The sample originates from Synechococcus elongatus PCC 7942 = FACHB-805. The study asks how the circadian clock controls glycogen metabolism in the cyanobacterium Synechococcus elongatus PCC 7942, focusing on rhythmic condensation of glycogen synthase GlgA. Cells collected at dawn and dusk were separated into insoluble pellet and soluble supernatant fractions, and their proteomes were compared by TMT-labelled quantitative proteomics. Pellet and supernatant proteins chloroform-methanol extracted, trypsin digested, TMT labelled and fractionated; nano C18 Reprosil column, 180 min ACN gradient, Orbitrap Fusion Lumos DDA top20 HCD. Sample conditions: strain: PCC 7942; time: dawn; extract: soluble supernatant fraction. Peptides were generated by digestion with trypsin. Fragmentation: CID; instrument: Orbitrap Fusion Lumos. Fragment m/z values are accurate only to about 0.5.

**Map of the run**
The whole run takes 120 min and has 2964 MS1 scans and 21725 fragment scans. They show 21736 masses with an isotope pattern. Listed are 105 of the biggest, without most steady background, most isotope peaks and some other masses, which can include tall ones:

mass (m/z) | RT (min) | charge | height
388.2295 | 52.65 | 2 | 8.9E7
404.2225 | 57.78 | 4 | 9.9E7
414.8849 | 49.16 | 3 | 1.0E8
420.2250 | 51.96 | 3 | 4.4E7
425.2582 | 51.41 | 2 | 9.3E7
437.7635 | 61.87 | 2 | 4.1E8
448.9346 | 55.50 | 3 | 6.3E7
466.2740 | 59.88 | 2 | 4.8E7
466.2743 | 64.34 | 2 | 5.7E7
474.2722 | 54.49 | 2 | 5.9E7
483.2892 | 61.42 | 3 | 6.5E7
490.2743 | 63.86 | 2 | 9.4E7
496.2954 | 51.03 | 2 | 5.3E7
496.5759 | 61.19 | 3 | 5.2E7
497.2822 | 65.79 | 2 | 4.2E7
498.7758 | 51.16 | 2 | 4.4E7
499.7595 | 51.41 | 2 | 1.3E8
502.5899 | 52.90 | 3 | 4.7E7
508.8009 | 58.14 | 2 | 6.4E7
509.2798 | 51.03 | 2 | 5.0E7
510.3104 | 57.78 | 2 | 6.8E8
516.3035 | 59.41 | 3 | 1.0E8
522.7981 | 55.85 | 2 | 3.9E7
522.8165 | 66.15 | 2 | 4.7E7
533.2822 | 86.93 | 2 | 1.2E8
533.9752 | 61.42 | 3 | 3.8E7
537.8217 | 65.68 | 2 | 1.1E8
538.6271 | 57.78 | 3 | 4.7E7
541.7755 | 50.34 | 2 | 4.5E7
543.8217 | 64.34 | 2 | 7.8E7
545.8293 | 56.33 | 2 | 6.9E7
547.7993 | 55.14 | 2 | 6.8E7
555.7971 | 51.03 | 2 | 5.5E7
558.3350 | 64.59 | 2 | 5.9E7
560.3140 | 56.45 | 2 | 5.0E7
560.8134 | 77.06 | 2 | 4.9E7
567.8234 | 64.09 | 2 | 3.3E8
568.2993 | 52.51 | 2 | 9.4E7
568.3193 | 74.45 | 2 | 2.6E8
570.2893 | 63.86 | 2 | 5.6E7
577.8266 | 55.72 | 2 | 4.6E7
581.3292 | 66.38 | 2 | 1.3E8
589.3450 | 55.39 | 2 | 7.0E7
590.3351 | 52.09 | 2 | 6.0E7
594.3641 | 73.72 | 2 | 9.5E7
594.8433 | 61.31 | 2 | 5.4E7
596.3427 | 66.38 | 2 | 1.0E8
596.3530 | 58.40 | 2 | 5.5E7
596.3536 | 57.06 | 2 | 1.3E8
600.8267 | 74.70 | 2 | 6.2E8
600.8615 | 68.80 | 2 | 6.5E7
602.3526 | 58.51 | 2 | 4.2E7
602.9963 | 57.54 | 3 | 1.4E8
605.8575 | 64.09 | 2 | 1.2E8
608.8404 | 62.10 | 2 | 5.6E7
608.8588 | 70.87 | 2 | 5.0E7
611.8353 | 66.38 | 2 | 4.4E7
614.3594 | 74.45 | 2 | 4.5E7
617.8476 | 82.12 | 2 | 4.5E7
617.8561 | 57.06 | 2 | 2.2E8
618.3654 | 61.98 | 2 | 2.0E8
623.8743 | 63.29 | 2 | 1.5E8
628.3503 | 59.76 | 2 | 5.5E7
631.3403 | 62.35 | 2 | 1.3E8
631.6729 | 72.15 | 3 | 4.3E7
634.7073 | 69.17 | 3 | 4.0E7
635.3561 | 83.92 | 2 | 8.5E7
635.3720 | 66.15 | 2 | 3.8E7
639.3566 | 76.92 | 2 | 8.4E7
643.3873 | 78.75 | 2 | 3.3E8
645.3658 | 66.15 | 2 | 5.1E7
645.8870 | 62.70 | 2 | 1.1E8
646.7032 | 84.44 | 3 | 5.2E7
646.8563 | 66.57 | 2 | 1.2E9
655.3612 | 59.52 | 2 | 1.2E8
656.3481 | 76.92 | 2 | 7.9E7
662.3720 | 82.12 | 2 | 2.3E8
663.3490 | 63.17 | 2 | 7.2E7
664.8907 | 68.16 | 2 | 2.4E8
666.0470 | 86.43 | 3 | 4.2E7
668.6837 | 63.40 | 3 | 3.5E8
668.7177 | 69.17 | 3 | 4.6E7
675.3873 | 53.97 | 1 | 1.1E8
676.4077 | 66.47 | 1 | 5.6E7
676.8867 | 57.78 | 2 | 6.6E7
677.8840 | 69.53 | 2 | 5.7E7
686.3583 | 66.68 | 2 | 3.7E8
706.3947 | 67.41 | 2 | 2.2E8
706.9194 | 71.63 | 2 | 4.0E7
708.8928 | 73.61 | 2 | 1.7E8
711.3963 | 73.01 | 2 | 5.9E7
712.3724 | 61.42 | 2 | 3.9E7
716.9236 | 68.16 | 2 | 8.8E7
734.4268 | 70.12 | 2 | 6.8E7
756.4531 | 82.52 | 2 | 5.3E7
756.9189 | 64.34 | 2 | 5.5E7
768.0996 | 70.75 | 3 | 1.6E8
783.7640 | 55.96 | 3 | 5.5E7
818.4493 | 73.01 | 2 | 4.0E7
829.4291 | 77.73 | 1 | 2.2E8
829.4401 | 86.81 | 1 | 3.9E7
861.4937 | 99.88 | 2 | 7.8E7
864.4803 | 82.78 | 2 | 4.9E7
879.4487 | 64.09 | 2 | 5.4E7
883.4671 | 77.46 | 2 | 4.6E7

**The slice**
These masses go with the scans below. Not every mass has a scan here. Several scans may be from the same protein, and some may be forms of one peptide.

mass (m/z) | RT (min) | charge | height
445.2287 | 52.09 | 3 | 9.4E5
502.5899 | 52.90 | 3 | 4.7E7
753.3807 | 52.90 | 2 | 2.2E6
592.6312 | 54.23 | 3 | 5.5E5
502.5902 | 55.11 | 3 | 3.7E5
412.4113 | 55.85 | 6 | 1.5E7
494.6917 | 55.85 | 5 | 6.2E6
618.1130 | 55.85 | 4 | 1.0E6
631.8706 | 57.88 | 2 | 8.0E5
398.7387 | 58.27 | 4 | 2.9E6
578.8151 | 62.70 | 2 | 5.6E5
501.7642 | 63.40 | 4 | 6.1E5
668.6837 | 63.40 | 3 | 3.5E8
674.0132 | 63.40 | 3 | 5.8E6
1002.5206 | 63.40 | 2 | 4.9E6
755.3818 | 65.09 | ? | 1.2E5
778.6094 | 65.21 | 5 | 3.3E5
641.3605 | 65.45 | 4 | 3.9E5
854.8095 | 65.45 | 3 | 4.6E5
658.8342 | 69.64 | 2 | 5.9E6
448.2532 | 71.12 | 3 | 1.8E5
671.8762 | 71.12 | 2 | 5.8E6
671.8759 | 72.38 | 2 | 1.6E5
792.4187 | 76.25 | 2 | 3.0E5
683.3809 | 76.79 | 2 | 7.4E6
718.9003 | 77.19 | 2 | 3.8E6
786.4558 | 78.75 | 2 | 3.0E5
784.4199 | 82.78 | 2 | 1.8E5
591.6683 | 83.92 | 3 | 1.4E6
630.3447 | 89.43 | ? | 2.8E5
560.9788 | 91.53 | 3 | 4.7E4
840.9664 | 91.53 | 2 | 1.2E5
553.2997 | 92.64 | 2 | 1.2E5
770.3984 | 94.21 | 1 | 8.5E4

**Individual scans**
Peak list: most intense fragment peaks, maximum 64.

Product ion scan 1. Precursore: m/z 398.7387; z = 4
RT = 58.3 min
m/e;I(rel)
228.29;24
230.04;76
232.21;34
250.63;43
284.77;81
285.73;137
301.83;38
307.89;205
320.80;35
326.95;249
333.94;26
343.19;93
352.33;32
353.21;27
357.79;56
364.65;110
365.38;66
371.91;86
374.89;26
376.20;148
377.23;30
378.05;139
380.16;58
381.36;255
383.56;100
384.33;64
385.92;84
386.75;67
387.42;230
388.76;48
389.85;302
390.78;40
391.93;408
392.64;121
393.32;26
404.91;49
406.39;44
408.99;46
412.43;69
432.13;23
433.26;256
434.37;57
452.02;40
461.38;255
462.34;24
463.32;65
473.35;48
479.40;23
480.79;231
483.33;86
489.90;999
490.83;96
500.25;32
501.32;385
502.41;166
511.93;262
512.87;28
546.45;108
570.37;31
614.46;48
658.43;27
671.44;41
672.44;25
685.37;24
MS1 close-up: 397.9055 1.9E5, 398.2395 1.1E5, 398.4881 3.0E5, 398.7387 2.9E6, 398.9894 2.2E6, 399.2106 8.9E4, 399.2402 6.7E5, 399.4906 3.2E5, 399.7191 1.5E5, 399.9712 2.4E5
Peptide call: [TMT6plex]-IGTIGHVDHGK[TMT6plex]
How sure: 0.99
Lower-ranked matches: none
Source protein: Elongation factor Tu (tuf, P33171)
Marked peaks: y3(2+) at 285.73, y6(3+) or b4(2+) at 307.89, b1 at 343.19, y8(3+) at 364.65, y1 at 376.20, y1 isotope at 377.23, b9(3+) at 387.42, y5(2+) at 392.64, y2 at 433.26, y2 isotope at 434.37, y6(2+) at 461.38, b3-H2O at 483.33, y7(2+) at 489.90, b3 at 501.32, b3 isotope at 502.41, b8(2+) at 511.93, y8(2+) at 546.45, y3 at 570.37, b4 at 614.46, b5 at 671.44, y4 at 685.37

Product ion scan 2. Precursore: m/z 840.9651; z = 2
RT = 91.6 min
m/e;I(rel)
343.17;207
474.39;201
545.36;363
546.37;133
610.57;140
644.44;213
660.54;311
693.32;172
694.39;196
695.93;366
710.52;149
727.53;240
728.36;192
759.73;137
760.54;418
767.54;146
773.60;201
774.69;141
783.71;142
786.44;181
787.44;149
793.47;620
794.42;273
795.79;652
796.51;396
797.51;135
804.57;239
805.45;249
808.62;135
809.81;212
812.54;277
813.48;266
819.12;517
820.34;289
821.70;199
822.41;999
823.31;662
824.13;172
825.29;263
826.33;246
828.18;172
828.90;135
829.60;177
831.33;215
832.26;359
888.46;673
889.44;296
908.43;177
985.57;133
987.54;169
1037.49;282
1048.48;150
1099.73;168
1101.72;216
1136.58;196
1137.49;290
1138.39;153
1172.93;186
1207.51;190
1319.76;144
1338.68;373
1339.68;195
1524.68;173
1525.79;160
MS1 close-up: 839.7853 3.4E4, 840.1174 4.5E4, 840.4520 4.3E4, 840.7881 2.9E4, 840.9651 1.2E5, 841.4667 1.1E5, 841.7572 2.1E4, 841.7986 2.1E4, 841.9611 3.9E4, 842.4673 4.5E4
Peptide call: [TMT6plex]-LMAVEDVFTITGR
How sure: 0.99
Lower-ranked matches: none
Source protein: Elongation factor Tu (tuf, P33171)
Marked peaks: b1 at 343.17, b2 at 474.39, b3 at 545.36, b3 isotope at 546.37, b4 at 644.44, y6 at 694.39, b5 at 773.60, y7 at 793.47, y7 isotope at 794.42, p-H2O(2+) at 832.26, b6 at 888.46, b6 isotope at 889.44, y8 at 908.43, b7 at 987.54, y9 at 1037.49, y10 at 1136.58, y11 at 1207.51, y12 at 1338.68, y12 isotope at 1339.68

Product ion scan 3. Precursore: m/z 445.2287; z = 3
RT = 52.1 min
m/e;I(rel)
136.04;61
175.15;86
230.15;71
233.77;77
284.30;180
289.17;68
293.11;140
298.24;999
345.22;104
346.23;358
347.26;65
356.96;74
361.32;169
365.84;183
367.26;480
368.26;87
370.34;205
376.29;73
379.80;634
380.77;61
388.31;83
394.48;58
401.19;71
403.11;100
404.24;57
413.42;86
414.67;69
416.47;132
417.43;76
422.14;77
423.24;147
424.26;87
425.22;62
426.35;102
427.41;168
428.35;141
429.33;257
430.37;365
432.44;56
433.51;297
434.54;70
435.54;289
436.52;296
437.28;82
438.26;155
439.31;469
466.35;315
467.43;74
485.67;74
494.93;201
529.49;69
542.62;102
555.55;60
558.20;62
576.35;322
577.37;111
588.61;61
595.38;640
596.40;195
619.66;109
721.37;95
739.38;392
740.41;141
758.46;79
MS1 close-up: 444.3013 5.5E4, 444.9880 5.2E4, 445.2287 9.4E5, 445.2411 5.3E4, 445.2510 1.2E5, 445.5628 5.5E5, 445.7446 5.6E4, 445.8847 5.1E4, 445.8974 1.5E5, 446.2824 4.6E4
Peptide call: [TMT6plex]-HVEYETGNR
How sure: 0.99
Lower-ranked matches: none
Source protein: Elongation factor Tu (tuf, P33171)
Marked peaks: Y immonium at 136.04, y1 at 175.15, b2(2+) at 233.77, y2 at 289.17, b3(2+) at 298.24, y3 at 346.23, y6-H2O(2+) at 361.32, b1 at 367.26, b1 isotope at 368.26, y6(2+) at 370.34, b4(2+) at 379.80, a2 at 438.26, p-H2O(3+) at 439.31, b2 at 466.35, b2 isotope at 467.43, b6(2+) at 494.93, y5 at 576.35, b3 at 595.38, b3 isotope at 596.40, y6-H2O at 721.37, y6 at 739.38, y6 isotope at 740.41, b4 at 758.46

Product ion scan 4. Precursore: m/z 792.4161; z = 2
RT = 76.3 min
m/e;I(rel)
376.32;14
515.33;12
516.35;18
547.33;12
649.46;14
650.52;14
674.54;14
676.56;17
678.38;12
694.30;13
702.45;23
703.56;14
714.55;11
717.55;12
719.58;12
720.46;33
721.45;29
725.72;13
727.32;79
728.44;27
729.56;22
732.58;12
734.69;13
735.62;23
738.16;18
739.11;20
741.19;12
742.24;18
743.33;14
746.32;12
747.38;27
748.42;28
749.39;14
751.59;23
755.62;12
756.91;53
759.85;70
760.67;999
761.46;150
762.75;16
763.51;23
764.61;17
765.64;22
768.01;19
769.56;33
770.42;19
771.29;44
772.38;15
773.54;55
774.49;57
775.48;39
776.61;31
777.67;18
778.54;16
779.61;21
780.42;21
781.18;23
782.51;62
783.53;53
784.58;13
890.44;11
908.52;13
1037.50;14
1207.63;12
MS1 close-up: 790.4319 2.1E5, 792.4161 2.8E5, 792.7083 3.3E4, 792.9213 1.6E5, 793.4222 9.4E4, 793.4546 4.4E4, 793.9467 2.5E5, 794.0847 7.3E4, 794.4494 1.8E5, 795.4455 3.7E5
Peptide call: [TMT6plex]-M[Oxidation]AVEDVFTITGR
How sure: 0.30
Lower-ranked matches: none
Source protein: Elongation factor Tu (tuf, P33171), if the peptide is right
Marked peaks: a5 at 763.51, b5-H2O at 773.54

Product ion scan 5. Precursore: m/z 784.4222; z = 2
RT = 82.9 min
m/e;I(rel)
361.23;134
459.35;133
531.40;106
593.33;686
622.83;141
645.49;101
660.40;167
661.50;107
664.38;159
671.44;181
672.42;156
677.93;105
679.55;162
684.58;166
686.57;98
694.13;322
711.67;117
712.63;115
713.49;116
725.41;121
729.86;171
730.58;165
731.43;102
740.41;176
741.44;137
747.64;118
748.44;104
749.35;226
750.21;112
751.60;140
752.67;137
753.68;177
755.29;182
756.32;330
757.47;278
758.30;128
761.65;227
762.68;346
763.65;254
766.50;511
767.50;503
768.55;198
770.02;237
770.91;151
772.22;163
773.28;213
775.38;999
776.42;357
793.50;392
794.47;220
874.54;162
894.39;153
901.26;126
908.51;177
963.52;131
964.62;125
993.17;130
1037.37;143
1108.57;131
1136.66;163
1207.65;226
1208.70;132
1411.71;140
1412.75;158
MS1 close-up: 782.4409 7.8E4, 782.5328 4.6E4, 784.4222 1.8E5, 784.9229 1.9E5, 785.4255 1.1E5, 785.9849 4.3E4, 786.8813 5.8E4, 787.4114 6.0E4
Compared with scan 2, the neutral mass is about 113.09 Da lighter. Shared peaks include that scan's y7, y8, y10 and y11. Shifted by that mass: that scan's b2 to 361.23 (b1 here), b4 to 531.40 (b3 here), b5 to 660.40 (b4 here), b7 to 874.54 (b6 here).
Peptide call: [TMT6plex]-MAVEDVFTITGR
How sure: 0.99
Lower-ranked matches: none
Source protein: Elongation factor Tu (tuf, P33171)
Marked peaks: b1 at 361.23, b3 at 531.40, b4 at 660.40, y7 at 793.50, y7 isotope at 794.47, b6 at 874.54, y8 at 908.51, y10 at 1136.66, y11 at 1207.65, y11 isotope at 1208.70

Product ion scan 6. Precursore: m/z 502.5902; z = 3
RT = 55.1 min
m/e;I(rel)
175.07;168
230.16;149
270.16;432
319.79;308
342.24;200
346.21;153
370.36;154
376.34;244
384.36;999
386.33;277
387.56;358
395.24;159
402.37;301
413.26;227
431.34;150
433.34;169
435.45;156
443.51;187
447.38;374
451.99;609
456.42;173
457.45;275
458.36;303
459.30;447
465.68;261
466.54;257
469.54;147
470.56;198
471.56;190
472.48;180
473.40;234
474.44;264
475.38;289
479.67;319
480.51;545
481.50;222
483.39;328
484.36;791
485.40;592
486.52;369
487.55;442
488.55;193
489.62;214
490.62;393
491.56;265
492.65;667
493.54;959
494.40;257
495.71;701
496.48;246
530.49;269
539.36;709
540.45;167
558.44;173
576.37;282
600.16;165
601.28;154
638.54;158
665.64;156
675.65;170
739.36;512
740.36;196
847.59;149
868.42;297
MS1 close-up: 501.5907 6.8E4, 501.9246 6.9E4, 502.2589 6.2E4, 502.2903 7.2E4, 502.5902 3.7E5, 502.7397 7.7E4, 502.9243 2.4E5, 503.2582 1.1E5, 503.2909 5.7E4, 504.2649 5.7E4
Compared with scan 3, this peptide measures about 172.08 Da heavier. Recurring here: scan 3's y1, y3, y5, y6 and y6(2+). Shifted by that mass, divided by the ion's charge: that scan's b1 to 539.36 (b3 here), b2 to 638.54 (b4 here), b2(2+) to 319.79 (b4(2+) here), b3(2+) to 384.36 (b5(2+) here).
Peptide call: [TMT6plex]-TAHVEYETGNR
How sure: 0.99
Lower-ranked matches: none
Source protein: Elongation factor Tu (tuf, P33171)
Marked peaks: y1 at 175.07, b3(2+) at 270.16, b4(2+) at 319.79, y3 at 346.21, y6(2+) at 370.36, b5(2+) at 384.36, b2 at 402.37, y4 at 447.38, y8(2+) at 484.36, b7(2+) at 530.49, b3 at 539.36, b3 isotope at 540.45, y5 at 576.37, b4 at 638.54, y6 at 739.36, y6 isotope at 740.36, y7 at 868.42

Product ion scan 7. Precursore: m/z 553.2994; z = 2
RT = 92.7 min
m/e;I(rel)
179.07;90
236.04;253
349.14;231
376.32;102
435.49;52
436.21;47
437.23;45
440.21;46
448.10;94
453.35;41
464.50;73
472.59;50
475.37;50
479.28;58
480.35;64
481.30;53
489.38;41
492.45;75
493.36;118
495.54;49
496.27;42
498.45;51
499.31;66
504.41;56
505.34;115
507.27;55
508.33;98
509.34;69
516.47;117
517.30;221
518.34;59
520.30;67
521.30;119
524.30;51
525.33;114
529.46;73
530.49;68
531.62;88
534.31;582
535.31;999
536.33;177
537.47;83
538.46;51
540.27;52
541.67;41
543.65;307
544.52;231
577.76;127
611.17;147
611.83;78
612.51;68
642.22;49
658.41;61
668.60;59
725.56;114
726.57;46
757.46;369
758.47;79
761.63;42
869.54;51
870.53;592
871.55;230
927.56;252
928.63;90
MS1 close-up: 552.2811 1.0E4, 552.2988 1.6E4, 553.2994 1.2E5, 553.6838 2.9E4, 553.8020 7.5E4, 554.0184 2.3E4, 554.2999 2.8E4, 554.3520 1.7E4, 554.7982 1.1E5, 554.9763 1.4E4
Peptide call: [TMT6plex]-WLEVLGC[Carbamidomethyl]
How sure: 0.95
Lower-ranked matches: none
Source protein: Phenylalanine--tRNA ligase alpha subunit (pheS, Q31LH5)
Marked peaks: y1 at 179.07, y2 at 236.04, y3 at 349.14, y4 at 448.10, b2 at 529.46, b3 at 658.41, b4 at 757.46, b4 isotope at 758.47, b5 at 870.53, b5 isotope at 871.55, b6 at 927.56, b6 isotope at 928.63

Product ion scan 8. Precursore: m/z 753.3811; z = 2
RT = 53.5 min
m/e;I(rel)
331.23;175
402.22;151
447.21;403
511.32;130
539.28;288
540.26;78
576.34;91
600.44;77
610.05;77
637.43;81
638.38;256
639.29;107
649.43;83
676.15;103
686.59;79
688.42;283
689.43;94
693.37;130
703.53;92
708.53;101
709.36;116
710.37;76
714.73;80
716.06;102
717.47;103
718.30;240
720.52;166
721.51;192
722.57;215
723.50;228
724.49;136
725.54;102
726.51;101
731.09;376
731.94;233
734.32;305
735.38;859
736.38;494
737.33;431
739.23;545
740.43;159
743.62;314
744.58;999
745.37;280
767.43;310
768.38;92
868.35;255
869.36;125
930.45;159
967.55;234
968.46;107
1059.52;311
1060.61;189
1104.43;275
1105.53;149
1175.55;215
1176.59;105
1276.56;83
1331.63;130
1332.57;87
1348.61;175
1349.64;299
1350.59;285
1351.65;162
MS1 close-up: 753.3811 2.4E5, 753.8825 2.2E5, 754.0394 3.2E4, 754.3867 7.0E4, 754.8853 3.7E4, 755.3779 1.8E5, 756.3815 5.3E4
The same neutral mass as scan 6, in a different charge state, but 2 min earlier. The peaks in common include that scan's b2, b3, b4, y4, y5, y6 and y7.
Peptide call: [TMT6plex]-TAHVEYETGNR
How sure: 0.99
Lower-ranked matches: none
Source protein: Elongation factor Tu (tuf, P33171)
Marked peaks: b1 at 331.23, b2 at 402.22, y4 at 447.21, a3 at 511.32, b3 at 539.28, b3 isotope at 540.26, y5 at 576.34, b9-H2O(2+) at 600.44, b4 at 638.38, b4 isotope at 639.29, y6 at 739.23, p-H2O(2+) at 744.58, b5 at 767.43, b5 isotope at 768.38, y7 at 868.35, y7 isotope at 869.36, b6 at 930.45, y8 at 967.55, y8 isotope at 968.46, b7 at 1059.52, b7 isotope at 1060.61, y9 at 1104.43, y9 isotope at 1105.53, y10 at 1175.55, y10 isotope at 1176.59, b10 at 1331.63, b10 isotope at 1332.57

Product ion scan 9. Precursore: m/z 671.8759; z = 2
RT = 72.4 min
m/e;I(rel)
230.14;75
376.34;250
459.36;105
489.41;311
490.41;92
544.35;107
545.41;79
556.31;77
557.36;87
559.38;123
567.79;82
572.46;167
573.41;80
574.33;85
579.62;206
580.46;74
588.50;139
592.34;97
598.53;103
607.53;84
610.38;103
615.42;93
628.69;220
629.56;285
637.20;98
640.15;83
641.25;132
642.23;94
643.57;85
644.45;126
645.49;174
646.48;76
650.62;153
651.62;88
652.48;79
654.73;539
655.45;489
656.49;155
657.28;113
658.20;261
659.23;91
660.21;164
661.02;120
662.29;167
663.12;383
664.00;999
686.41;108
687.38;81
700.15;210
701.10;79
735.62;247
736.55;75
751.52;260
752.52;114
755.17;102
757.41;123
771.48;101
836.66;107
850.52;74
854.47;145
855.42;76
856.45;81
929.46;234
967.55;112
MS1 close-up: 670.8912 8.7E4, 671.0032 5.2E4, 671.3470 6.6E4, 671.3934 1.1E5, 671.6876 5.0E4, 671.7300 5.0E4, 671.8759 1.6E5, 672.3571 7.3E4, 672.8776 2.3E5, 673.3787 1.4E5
Peptide call: FESEVYVLK[TMT6plex]
How sure: 0.99
Lower-ranked matches: none
Source protein: Elongation factor Tu (tuf, P33171)
Marked peaks: y1 at 376.34, y2 at 489.41, y2 isotope at 490.41, b5-H2O at 574.33, y3 at 588.50, b5 at 592.34, y8(2+) at 598.53, p-H2O(2+) at 663.12, y4 at 751.52, y4 isotope at 752.52, y5 at 850.52, b7 at 854.47, b7 isotope at 855.42, b8 at 967.55

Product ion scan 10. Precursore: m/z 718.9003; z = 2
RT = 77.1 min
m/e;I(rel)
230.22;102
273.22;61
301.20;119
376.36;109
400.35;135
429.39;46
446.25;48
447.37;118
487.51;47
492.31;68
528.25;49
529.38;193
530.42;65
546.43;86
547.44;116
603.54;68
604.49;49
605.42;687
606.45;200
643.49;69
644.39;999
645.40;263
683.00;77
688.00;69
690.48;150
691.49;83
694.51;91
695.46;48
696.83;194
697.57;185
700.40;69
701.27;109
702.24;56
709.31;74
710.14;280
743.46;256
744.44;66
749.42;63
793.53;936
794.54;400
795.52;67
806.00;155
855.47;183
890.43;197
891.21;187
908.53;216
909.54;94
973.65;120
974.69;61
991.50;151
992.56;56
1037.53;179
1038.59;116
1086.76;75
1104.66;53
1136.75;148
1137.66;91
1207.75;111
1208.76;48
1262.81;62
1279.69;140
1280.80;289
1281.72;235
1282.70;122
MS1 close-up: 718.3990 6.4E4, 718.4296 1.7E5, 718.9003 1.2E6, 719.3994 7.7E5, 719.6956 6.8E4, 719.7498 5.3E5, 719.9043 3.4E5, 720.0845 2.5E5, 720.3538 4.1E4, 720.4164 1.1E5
Relative to scan 5, the neutral mass is about 131.04 Da lighter. Shared peaks include scan 5's y7, y8 and y10. Moved by the same mass: that scan's b3 to 400.35 (b2 here), b4 to 529.38 (b3 here), b6 to 743.46 (b5 here).
Peptide call: [TMT6plex]-AVEDVFTITGR
How sure: 0.99
Lower-ranked matches: none
Source protein: Elongation factor Tu (tuf, P33171)
Marked peaks: a1 at 273.22, b1 at 301.20, b2 at 400.35, y4-NH3 at 429.39, y4 at 446.25, b3 at 529.38, y5 at 547.44, b4 at 644.39, b4 isotope at 645.40, y6 at 694.51, y6 isotope at 695.46, p-H2O(2+) at 710.14, b5 at 743.46, b5 isotope at 744.44, y7 at 793.53, y7 isotope at 794.54, b6 or y8-H2O at 890.43, y8 at 908.53, y8 isotope at 909.54, b7-H2O at 973.65, b7-H2O isotope at 974.69, b7 at 991.50, b7 isotope at 992.56, y9 at 1037.53, y9 isotope at 1038.59, b8-H2O at 1086.76, b8 at 1104.66, y10 at 1136.75, y10 isotope at 1137.66, b10 at 1262.81

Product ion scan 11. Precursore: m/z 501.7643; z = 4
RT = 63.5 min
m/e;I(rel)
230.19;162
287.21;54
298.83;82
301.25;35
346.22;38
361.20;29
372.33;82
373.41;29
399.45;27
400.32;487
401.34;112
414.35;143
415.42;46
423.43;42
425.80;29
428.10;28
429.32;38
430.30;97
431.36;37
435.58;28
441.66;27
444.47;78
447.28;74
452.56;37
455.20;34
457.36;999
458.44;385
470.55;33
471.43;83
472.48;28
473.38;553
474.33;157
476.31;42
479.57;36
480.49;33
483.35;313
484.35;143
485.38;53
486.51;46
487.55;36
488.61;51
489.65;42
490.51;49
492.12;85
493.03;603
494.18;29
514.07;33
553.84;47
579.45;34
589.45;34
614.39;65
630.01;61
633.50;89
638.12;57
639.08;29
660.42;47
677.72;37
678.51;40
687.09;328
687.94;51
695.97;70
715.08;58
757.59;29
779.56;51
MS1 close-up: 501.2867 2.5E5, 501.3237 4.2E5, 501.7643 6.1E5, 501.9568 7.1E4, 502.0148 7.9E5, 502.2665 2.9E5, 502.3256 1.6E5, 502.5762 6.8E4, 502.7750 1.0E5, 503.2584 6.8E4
Relative to scan 6, the neutral mass is about 498.28 Da heavier. The peaks in common include that scan's y3 and y4. Moved by the same mass, divided by the ion's charge: that scan's b5(2+) to 633.50 (b10(2+) here).
Peptide call: [TMT6plex]-GITINTAHVEYETGNR
How sure: 0.98
Lower-ranked matches: none
Source protein: Elongation factor Tu (tuf, P33171)
Marked peaks: b1 at 287.21, y3 at 346.22, a2 at 372.33, b2 at 400.32, b2 isotope at 401.34, y4-NH3 at 430.30, y4-NH3 isotope at 431.36, y4 at 447.28, a3 at 473.38, b3-H2O at 483.35, b4 at 614.39, b10(2+) at 633.50

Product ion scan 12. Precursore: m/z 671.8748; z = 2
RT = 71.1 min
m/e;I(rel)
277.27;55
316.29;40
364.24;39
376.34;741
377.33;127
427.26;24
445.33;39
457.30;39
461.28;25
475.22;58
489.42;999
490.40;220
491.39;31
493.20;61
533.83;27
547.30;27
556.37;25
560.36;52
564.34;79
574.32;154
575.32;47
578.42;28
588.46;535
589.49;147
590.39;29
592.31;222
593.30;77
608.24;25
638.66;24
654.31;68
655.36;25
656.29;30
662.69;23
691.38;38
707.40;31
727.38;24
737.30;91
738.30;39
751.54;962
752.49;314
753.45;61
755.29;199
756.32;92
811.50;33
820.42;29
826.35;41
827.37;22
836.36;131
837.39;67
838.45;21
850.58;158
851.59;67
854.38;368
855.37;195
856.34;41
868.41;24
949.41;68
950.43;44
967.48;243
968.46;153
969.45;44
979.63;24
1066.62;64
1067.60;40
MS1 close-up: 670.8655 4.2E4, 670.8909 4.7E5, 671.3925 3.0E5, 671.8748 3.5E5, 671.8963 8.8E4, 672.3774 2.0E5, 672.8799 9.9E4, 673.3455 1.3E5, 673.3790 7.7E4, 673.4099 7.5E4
The same precursor as scan 9. The peaks in common include scan 9's b5, b7, b8, y1, y2, y3, y4 and y5.
Peptide call: FESEVYVLK[TMT6plex]
How sure: 0.99
Lower-ranked matches: none
Source protein: Elongation factor Tu (tuf, P33171)
Marked peaks: b2 at 277.27, b3 at 364.24, y1 at 376.34, y1 isotope at 377.33, b4-H2O at 475.22, y2 at 489.42, y2 isotope at 490.40, b4 at 493.20, y7(2+) at 533.83, a5 at 564.34, b5-H2O at 574.32, b5-H2O isotope at 575.32, y3 at 588.46, y3 isotope at 589.49, b5 at 592.31, b5 isotope at 593.30, a6 at 727.38, b6-H2O at 737.30, b6-H2O isotope at 738.30, y4 at 751.54, y4 isotope at 752.49, b6 at 755.29, b6 isotope at 756.32, b7-H2O at 836.36, b7-H2O isotope at 837.39, y5 at 850.58, y5 isotope at 851.59, b7 at 854.38, b7 isotope at 855.37, b8-H2O at 949.41, b8-H2O isotope at 950.43, b8 at 967.48, b8 isotope at 968.46, y6 at 979.63, y7 at 1066.62, y7 isotope at 1067.60

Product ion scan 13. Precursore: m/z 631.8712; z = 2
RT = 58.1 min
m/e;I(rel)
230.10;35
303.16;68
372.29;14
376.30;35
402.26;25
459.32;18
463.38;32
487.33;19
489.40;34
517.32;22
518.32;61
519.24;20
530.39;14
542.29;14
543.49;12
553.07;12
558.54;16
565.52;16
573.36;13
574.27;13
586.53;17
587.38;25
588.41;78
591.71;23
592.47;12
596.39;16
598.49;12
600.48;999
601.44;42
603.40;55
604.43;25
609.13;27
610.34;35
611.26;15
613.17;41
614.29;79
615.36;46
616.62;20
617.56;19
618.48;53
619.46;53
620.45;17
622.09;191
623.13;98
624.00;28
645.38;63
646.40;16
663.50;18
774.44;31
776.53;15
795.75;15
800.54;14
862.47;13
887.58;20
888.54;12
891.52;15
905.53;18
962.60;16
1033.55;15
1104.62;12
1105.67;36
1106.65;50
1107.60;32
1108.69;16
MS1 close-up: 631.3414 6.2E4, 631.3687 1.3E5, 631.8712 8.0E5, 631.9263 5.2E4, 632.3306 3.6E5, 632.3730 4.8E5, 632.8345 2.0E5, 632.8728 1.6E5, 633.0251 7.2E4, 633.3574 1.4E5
Peptide call: [TMT6plex]-AASADEIK[TMT6plex]
How sure: 0.99
Lower-ranked matches: none
Source protein: Heat shock protein DnaJ-like (Synpcc7942_1789, Q31MA0)
Marked peaks: y1 at 376.30, y2 at 489.40, y3-H2O at 600.48, y3 at 618.48, b5 at 645.38, b5 isotope at 646.40, b6 at 774.44, b7 at 887.58, b7 isotope at 888.54

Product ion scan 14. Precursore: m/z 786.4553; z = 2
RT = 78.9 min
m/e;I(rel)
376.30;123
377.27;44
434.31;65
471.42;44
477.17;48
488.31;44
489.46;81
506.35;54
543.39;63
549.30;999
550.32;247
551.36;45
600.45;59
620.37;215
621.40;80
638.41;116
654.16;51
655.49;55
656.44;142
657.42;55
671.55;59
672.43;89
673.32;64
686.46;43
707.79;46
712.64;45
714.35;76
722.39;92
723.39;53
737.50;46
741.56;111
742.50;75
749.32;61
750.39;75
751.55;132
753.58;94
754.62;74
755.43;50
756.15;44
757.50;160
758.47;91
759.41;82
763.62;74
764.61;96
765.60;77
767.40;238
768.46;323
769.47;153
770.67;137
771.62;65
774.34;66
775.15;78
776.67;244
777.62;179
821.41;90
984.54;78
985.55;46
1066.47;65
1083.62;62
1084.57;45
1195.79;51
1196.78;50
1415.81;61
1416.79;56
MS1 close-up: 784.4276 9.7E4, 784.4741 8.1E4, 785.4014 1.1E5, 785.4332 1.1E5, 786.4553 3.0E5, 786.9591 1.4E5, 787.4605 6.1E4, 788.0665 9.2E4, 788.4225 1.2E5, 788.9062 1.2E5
Against scan 9, the neutral mass is about 229.16 Da heavier. The peaks in common include that scan's y1, y2 and y4. Shifted by that mass: scan 9's b5 to 821.41, b7 to 1083.62.
Peptide call: [TMT6plex]-FESEVYVLK[TMT6plex]
How sure: 0.90
Lower-ranked matches: none
Source protein: Elongation factor Tu (tuf, P33171)
Marked peaks: y1 at 376.30, b1 at 377.27, y2-H2O at 471.42, b2-H2O at 488.31, y2 at 489.46, b2 at 506.35, b4 at 722.39, b4 isotope at 723.39, y4 at 751.55, b5 at 821.41, b6 at 984.54, b6 isotope at 985.55, b7 at 1083.62, b7 isotope at 1084.57, y8 at 1195.79

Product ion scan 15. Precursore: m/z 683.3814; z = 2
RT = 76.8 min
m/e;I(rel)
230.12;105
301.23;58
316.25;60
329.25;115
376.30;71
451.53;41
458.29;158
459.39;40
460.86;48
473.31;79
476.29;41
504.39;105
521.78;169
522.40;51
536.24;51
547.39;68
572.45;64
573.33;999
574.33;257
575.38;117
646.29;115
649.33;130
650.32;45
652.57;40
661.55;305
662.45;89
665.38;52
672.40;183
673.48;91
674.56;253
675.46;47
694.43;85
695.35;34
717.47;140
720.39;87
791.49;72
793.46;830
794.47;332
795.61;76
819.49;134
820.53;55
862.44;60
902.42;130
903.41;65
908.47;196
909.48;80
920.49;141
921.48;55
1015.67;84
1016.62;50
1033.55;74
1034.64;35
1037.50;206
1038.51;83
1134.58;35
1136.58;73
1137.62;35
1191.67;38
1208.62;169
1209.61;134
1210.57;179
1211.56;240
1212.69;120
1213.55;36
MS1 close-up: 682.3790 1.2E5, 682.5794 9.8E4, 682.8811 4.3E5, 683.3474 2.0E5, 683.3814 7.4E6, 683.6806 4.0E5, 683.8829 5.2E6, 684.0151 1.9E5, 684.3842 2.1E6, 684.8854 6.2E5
Compared with scan 10, this peptide measures about 71.04 Da lighter. The peaks in common include scan 10's y5, y6, y7, y8 and y9. Shifted by that mass: that scan's b2 to 329.25 (b1 here), b3 to 458.29 (b2 here), b4 to 573.33 (b3 here), b5 to 672.40 (b4 here), b7 to 920.49 (b6 here).
Peptide call: [TMT6plex]-VEDVFTITGR
How sure: 0.99
Lower-ranked matches: none
Source protein: Elongation factor Tu (tuf, P33171)
Marked peaks: a1 at 301.23, y3-NH3 at 316.25, b1 at 329.25, b2 at 458.29, b2 isotope at 459.39, y5 at 547.39, b3 at 573.33, b3 isotope at 574.33, b4 at 672.40, b4 isotope at 673.48, p-H2O(2+) at 674.56, y6 at 694.43, y6 isotope at 695.35, a5 at 791.49, y7 at 793.46, y7 isotope at 794.47, b5 at 819.49, b5 isotope at 820.53, b6-H2O at 902.42, b6-H2O isotope at 903.41, y8 at 908.47, y8 isotope at 909.48, b6 at 920.49, b6 isotope at 921.48, b7-H2O at 1015.67, b7-H2O isotope at 1016.62, b7 at 1033.55, b7 isotope at 1034.64, y9 at 1037.50, y9 isotope at 1038.51, b8 at 1134.58, b9 at 1191.67

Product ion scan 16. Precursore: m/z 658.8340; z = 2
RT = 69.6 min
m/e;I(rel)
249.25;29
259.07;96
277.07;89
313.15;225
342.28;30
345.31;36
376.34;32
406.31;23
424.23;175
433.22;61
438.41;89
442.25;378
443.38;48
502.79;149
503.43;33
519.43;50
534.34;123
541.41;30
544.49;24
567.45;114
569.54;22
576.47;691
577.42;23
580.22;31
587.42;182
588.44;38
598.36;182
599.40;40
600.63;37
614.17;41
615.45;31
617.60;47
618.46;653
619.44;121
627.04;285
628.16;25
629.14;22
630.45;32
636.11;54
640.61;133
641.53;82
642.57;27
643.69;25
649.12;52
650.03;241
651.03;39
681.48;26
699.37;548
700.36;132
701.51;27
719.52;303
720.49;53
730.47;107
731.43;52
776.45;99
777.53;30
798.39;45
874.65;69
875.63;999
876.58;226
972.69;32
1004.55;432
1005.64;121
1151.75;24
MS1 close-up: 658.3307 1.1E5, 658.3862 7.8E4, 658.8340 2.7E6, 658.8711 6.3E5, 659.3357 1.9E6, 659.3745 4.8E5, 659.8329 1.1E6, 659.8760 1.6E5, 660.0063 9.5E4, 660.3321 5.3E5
Peptide call: [TMT6plex]-STTVTGVEM[Oxidation]F
How sure: 0.99
Lower-ranked matches: none
Source protein: Elongation factor Tu (tuf, P33171)
Marked peaks: y2 at 313.15, y3-H2O at 424.23, y3 at 442.25, y3 isotope at 443.38, b3 at 519.43, y4 at 541.41, y5-H2O at 580.22, y5 at 598.36, y5 isotope at 599.40, b4 at 618.46, b4 isotope at 619.44, p-H2O(2+) at 650.03, y6 at 699.37, y6 isotope at 700.36, b5 at 719.52, b5 isotope at 720.49, b6 at 776.45, b6 isotope at 777.53, y7 at 798.39, b7 at 875.63, b7 isotope at 876.58, b8 at 1004.55, b8 isotope at 1005.64, b9 at 1151.75

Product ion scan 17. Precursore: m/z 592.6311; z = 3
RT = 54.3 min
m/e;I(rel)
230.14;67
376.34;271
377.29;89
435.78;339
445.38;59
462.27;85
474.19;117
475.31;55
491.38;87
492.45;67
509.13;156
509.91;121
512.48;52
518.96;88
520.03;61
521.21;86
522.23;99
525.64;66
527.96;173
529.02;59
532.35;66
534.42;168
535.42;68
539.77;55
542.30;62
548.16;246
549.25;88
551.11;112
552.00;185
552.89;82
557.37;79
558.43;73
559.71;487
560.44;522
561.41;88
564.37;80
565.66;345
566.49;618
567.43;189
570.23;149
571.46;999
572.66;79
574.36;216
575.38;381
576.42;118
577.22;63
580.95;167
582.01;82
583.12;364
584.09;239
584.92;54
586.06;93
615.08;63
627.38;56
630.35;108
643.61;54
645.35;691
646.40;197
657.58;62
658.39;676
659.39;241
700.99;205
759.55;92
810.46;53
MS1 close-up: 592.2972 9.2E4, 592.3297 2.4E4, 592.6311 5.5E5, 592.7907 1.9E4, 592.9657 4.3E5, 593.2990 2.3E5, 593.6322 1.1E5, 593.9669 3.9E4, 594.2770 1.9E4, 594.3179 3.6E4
Peptide call: [TMT6plex]-QYHPDM[Oxidation]NPGDK[TMT6plex]
How sure: 0.99
Lower-ranked matches: none
Source protein: Heat shock protein DnaJ-like (Synpcc7942_1789, Q31MA0)
Marked peaks: y1 at 376.34, y1 isotope at 377.29, b5(2+) at 435.78, y2 at 491.38, b6(2+) at 509.13, b2 at 521.21, y3 at 548.16, y3 isotope at 549.25, y8(2+) at 559.71, b7(2+) at 566.49, b8(2+) at 615.08, y4-H2O at 627.38, a3 at 630.35, y4 at 645.35, y4 isotope at 646.40, b3 at 658.39, b3 isotope at 659.39, b10(2+) or y10-H2O(2+) at 700.99, y5 at 759.55

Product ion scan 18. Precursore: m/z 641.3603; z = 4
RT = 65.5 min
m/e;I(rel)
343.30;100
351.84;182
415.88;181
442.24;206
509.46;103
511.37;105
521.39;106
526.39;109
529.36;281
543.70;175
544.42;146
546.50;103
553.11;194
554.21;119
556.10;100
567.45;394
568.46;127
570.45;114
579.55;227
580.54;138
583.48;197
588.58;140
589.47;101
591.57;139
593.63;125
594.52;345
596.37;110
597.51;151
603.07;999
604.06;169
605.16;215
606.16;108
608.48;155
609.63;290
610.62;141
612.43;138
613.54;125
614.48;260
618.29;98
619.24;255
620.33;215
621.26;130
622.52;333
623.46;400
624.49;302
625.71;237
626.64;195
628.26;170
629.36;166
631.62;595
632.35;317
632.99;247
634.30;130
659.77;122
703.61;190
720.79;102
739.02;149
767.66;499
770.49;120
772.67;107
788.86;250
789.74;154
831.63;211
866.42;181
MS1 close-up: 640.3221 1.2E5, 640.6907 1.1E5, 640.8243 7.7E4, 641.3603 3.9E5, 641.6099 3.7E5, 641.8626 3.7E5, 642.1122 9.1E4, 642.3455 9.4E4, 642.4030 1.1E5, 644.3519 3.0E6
Peptide call: [TMT6plex]-EQTVTIQGASTLSQEEVK[TMT6plex]R
How sure: 0.99
Lower-ranked matches: none
Source protein: Chaperone protein dnaK3 (dnaK3, P50022) (or a close relative)
Marked peaks: b9(2+) at 579.55, y3 at 631.62, y10(2+) at 703.61, y11(2+) at 739.02, y12(2+) at 767.66, y13(2+) at 831.63

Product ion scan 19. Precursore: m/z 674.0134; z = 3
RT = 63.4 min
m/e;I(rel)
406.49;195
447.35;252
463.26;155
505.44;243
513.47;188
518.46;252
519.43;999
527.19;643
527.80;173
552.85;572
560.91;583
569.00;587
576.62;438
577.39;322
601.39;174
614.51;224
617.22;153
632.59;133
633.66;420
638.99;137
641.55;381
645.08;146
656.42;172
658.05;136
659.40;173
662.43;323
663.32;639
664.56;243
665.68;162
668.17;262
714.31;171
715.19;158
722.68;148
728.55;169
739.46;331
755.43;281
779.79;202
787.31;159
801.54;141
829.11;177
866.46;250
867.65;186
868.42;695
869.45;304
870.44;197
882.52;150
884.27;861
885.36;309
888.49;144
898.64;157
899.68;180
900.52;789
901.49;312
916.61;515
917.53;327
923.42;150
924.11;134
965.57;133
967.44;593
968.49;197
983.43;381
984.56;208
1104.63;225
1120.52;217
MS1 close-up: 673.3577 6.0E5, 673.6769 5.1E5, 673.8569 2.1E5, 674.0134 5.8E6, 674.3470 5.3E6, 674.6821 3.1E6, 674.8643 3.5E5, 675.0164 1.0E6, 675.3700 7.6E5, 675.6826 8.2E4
Against scan 11, this peptide measures about 15.99 Da heavier. The peaks in common include scan 11's b4 and y4. Shifted by that mass, divided by the ion's charge: that scan's b10(2+) to 641.55.
Peptide call: [TMT6plex]-GITINTAH[Oxidation]VEYETGNR
How sure: 0.60
Lower-ranked matches: none
Source protein: Elongation factor Tu (tuf, P33171), if the peptide is right
Marked peaks: y4 at 447.35, b8-H2O(2+) at 518.46, b8(2+) at 527.19, y9(2+) at 560.91, b4 at 614.51, b10(2+) at 641.55, p-H2O(3+) at 668.17, b5 at 728.55, y6 at 739.46, b12(2+) at 787.31, b14(2+) at 866.46, y7 at 868.42, y7 isotope at 869.45, b7-H2O at 882.52, b7 at 900.52, b7 isotope at 901.49, b15(2+) at 923.42, y8 at 967.44, y8 isotope at 968.49, y9 at 1120.52

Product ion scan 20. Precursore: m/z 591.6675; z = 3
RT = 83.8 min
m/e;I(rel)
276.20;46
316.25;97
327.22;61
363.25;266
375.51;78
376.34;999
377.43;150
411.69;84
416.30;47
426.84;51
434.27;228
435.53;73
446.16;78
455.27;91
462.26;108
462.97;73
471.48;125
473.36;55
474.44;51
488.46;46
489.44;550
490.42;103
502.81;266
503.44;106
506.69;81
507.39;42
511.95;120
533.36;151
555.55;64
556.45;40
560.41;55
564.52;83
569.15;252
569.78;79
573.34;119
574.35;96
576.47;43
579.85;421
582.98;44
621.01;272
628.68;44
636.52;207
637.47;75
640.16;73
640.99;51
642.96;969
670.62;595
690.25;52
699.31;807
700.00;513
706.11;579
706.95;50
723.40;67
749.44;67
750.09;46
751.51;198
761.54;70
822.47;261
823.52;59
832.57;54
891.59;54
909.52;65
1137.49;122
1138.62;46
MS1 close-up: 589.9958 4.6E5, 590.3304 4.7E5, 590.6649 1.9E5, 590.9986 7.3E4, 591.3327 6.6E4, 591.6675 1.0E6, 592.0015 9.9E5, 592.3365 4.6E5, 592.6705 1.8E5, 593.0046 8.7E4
Peptide call: [TMT6plex]-DSQYVSLDFLK[TMT6plex]
How sure: 0.99
Lower-ranked matches: none
Source protein: TPR repeat (Synpcc7942_0531, Q31QV6)
Marked peaks: y1 at 376.34, y1 isotope at 377.43, b5(2+) at 411.69, b6(2+) at 455.27, y2-H2O at 471.48, y2 at 489.44, y2 isotope at 490.42, b7-H2O(2+) at 502.81, b7(2+) at 511.95, b8(2+) at 569.15, y3 at 636.52, y3 isotope at 637.47, b9(2+) at 642.96, b10(2+) at 699.31, y10-H2O(2+) at 706.11, b4 at 723.40, y4 at 751.51, b5 at 822.47, b5 isotope at 823.52, b6-H2O at 891.59, b6 at 909.52, b8 at 1137.49, b8 isotope at 1138.62

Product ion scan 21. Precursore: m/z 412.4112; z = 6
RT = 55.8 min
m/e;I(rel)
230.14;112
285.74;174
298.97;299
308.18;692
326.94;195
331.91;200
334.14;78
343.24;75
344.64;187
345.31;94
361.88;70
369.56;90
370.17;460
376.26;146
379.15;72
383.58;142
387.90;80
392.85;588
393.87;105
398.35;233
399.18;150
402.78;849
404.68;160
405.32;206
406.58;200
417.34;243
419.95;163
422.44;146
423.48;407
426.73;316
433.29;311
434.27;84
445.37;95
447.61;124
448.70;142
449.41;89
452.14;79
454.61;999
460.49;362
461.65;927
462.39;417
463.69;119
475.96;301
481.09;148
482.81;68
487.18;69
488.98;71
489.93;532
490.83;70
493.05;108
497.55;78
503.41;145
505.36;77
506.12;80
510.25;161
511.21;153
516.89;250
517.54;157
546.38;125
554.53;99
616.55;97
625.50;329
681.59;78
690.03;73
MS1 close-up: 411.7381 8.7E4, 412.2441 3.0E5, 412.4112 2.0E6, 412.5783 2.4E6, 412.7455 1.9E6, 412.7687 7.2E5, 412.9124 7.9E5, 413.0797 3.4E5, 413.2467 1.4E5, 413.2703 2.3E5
Compared with scan 1, the neutral mass is about 877.50 Da heavier. The peaks in common include that scan's y1, y2, y7(2+) and y8(2+).
Peptide call: [TMT6plex]-TK[TMT6plex]PHANIGTIGHVDHGK[TMT6plex]
How sure: 0.99
Lower-ranked matches: none
Source protein: Elongation factor Tu (tuf, P33171)
Marked peaks: y4(2+) at 343.24, y1 at 376.26, b8(3+) at 426.73, y2 at 433.29, y2 isotope at 434.27, b9(3+) at 460.49, y7(2+) at 489.93, b5(2+) at 497.55, y8(2+) at 546.38, b6(2+) at 554.53, y10(2+) at 625.50, b9(2+) at 690.03

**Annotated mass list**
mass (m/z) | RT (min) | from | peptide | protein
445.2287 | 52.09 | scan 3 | [TMT6plex]-HVEYETGNR | tuf
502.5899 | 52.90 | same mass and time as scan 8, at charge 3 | [TMT6plex]-TAHVEYETGNR | tuf
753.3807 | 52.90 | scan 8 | [TMT6plex]-TAHVEYETGNR | tuf
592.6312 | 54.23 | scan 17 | [TMT6plex]-QYHPDM[Oxidation]NPGDK[TMT6plex] | Heat shock protein DnaJ-like (Q31MA0)
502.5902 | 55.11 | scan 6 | [TMT6plex]-TAHVEYETGNR | tuf
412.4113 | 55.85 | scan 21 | [TMT6plex]-TK[TMT6plex]PHANIGTIGHVDHGK[TMT6plex] | tuf
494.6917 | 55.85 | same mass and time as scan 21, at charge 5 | [TMT6plex]-TK[TMT6plex]PHANIGTIGHVDHGK[TMT6plex] | tuf
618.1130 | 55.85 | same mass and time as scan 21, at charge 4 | [TMT6plex]-TK[TMT6plex]PHANIGTIGHVDHGK[TMT6plex] | tuf
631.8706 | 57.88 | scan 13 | [TMT6plex]-AASADEIK[TMT6plex] | Heat shock protein DnaJ-like (Q31MA0)
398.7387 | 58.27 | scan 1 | [TMT6plex]-IGTIGHVDHGK[TMT6plex] | tuf
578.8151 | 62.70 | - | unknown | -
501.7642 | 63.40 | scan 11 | [TMT6plex]-GITINTAHVEYETGNR | tuf
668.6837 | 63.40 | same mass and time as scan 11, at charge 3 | [TMT6plex]-GITINTAHVEYETGNR | tuf
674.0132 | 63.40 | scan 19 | [TMT6plex]-GITINTAH[Oxidation]VEYETGNR (uncertain) | tuf, if the peptide is right
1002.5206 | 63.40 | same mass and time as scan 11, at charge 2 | [TMT6plex]-GITINTAHVEYETGNR | tuf
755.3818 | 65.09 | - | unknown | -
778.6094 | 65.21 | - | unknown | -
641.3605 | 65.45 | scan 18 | [TMT6plex]-EQTVTIQGASTLSQEEVK[TMT6plex]R | dnaK3 (or a close relative)
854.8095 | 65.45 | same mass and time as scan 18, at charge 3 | [TMT6plex]-EQTVTIQGASTLSQEEVK[TMT6plex]R | dnaK3 (or a close relative)
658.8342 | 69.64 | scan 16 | [TMT6plex]-STTVTGVEM[Oxidation]F | tuf
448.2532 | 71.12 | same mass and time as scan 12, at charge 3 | FESEVYVLK[TMT6plex] | tuf
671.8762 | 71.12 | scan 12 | FESEVYVLK[TMT6plex] | tuf
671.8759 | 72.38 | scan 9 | FESEVYVLK[TMT6plex] | tuf
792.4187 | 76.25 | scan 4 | [TMT6plex]-M[Oxidation]AVEDVFTITGR (only a guess) | tuf, if the peptide is right
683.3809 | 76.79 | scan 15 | [TMT6plex]-VEDVFTITGR | tuf
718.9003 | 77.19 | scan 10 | [TMT6plex]-AVEDVFTITGR | tuf
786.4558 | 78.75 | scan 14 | [TMT6plex]-FESEVYVLK[TMT6plex] | tuf
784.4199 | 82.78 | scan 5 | [TMT6plex]-MAVEDVFTITGR | tuf
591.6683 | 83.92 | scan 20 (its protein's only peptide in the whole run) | [TMT6plex]-DSQYVSLDFLK[TMT6plex] | TPR repeat (Q31QV6) (rests on one peptide)
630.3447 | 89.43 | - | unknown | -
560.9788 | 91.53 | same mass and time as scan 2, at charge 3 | [TMT6plex]-LMAVEDVFTITGR | tuf
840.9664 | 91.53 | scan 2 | [TMT6plex]-LMAVEDVFTITGR | tuf
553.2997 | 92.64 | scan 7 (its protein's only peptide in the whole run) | [TMT6plex]-WLEVLGC[Carbamidomethyl] | pheS (rests on one peptide)
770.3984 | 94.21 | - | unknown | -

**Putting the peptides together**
- Scans 1, 2, 3, 5, 6, 8, 9, 10, 11, 12, 14, 15, 16 and 21: 11 peptides of Elongation factor Tu (tuf, P33171). These scans cover residues 9-25, 60-75, 222-234, 263-272 and 315-323 of its 409 residues. Scans 4 and 19 may belong here too.
- Scans 13 and 17: 2 peptides of Heat shock protein DnaJ-like (Synpcc7942_1789, Q31MA0). These scans cover residues 18-25 and 34-44 of its 326 residues.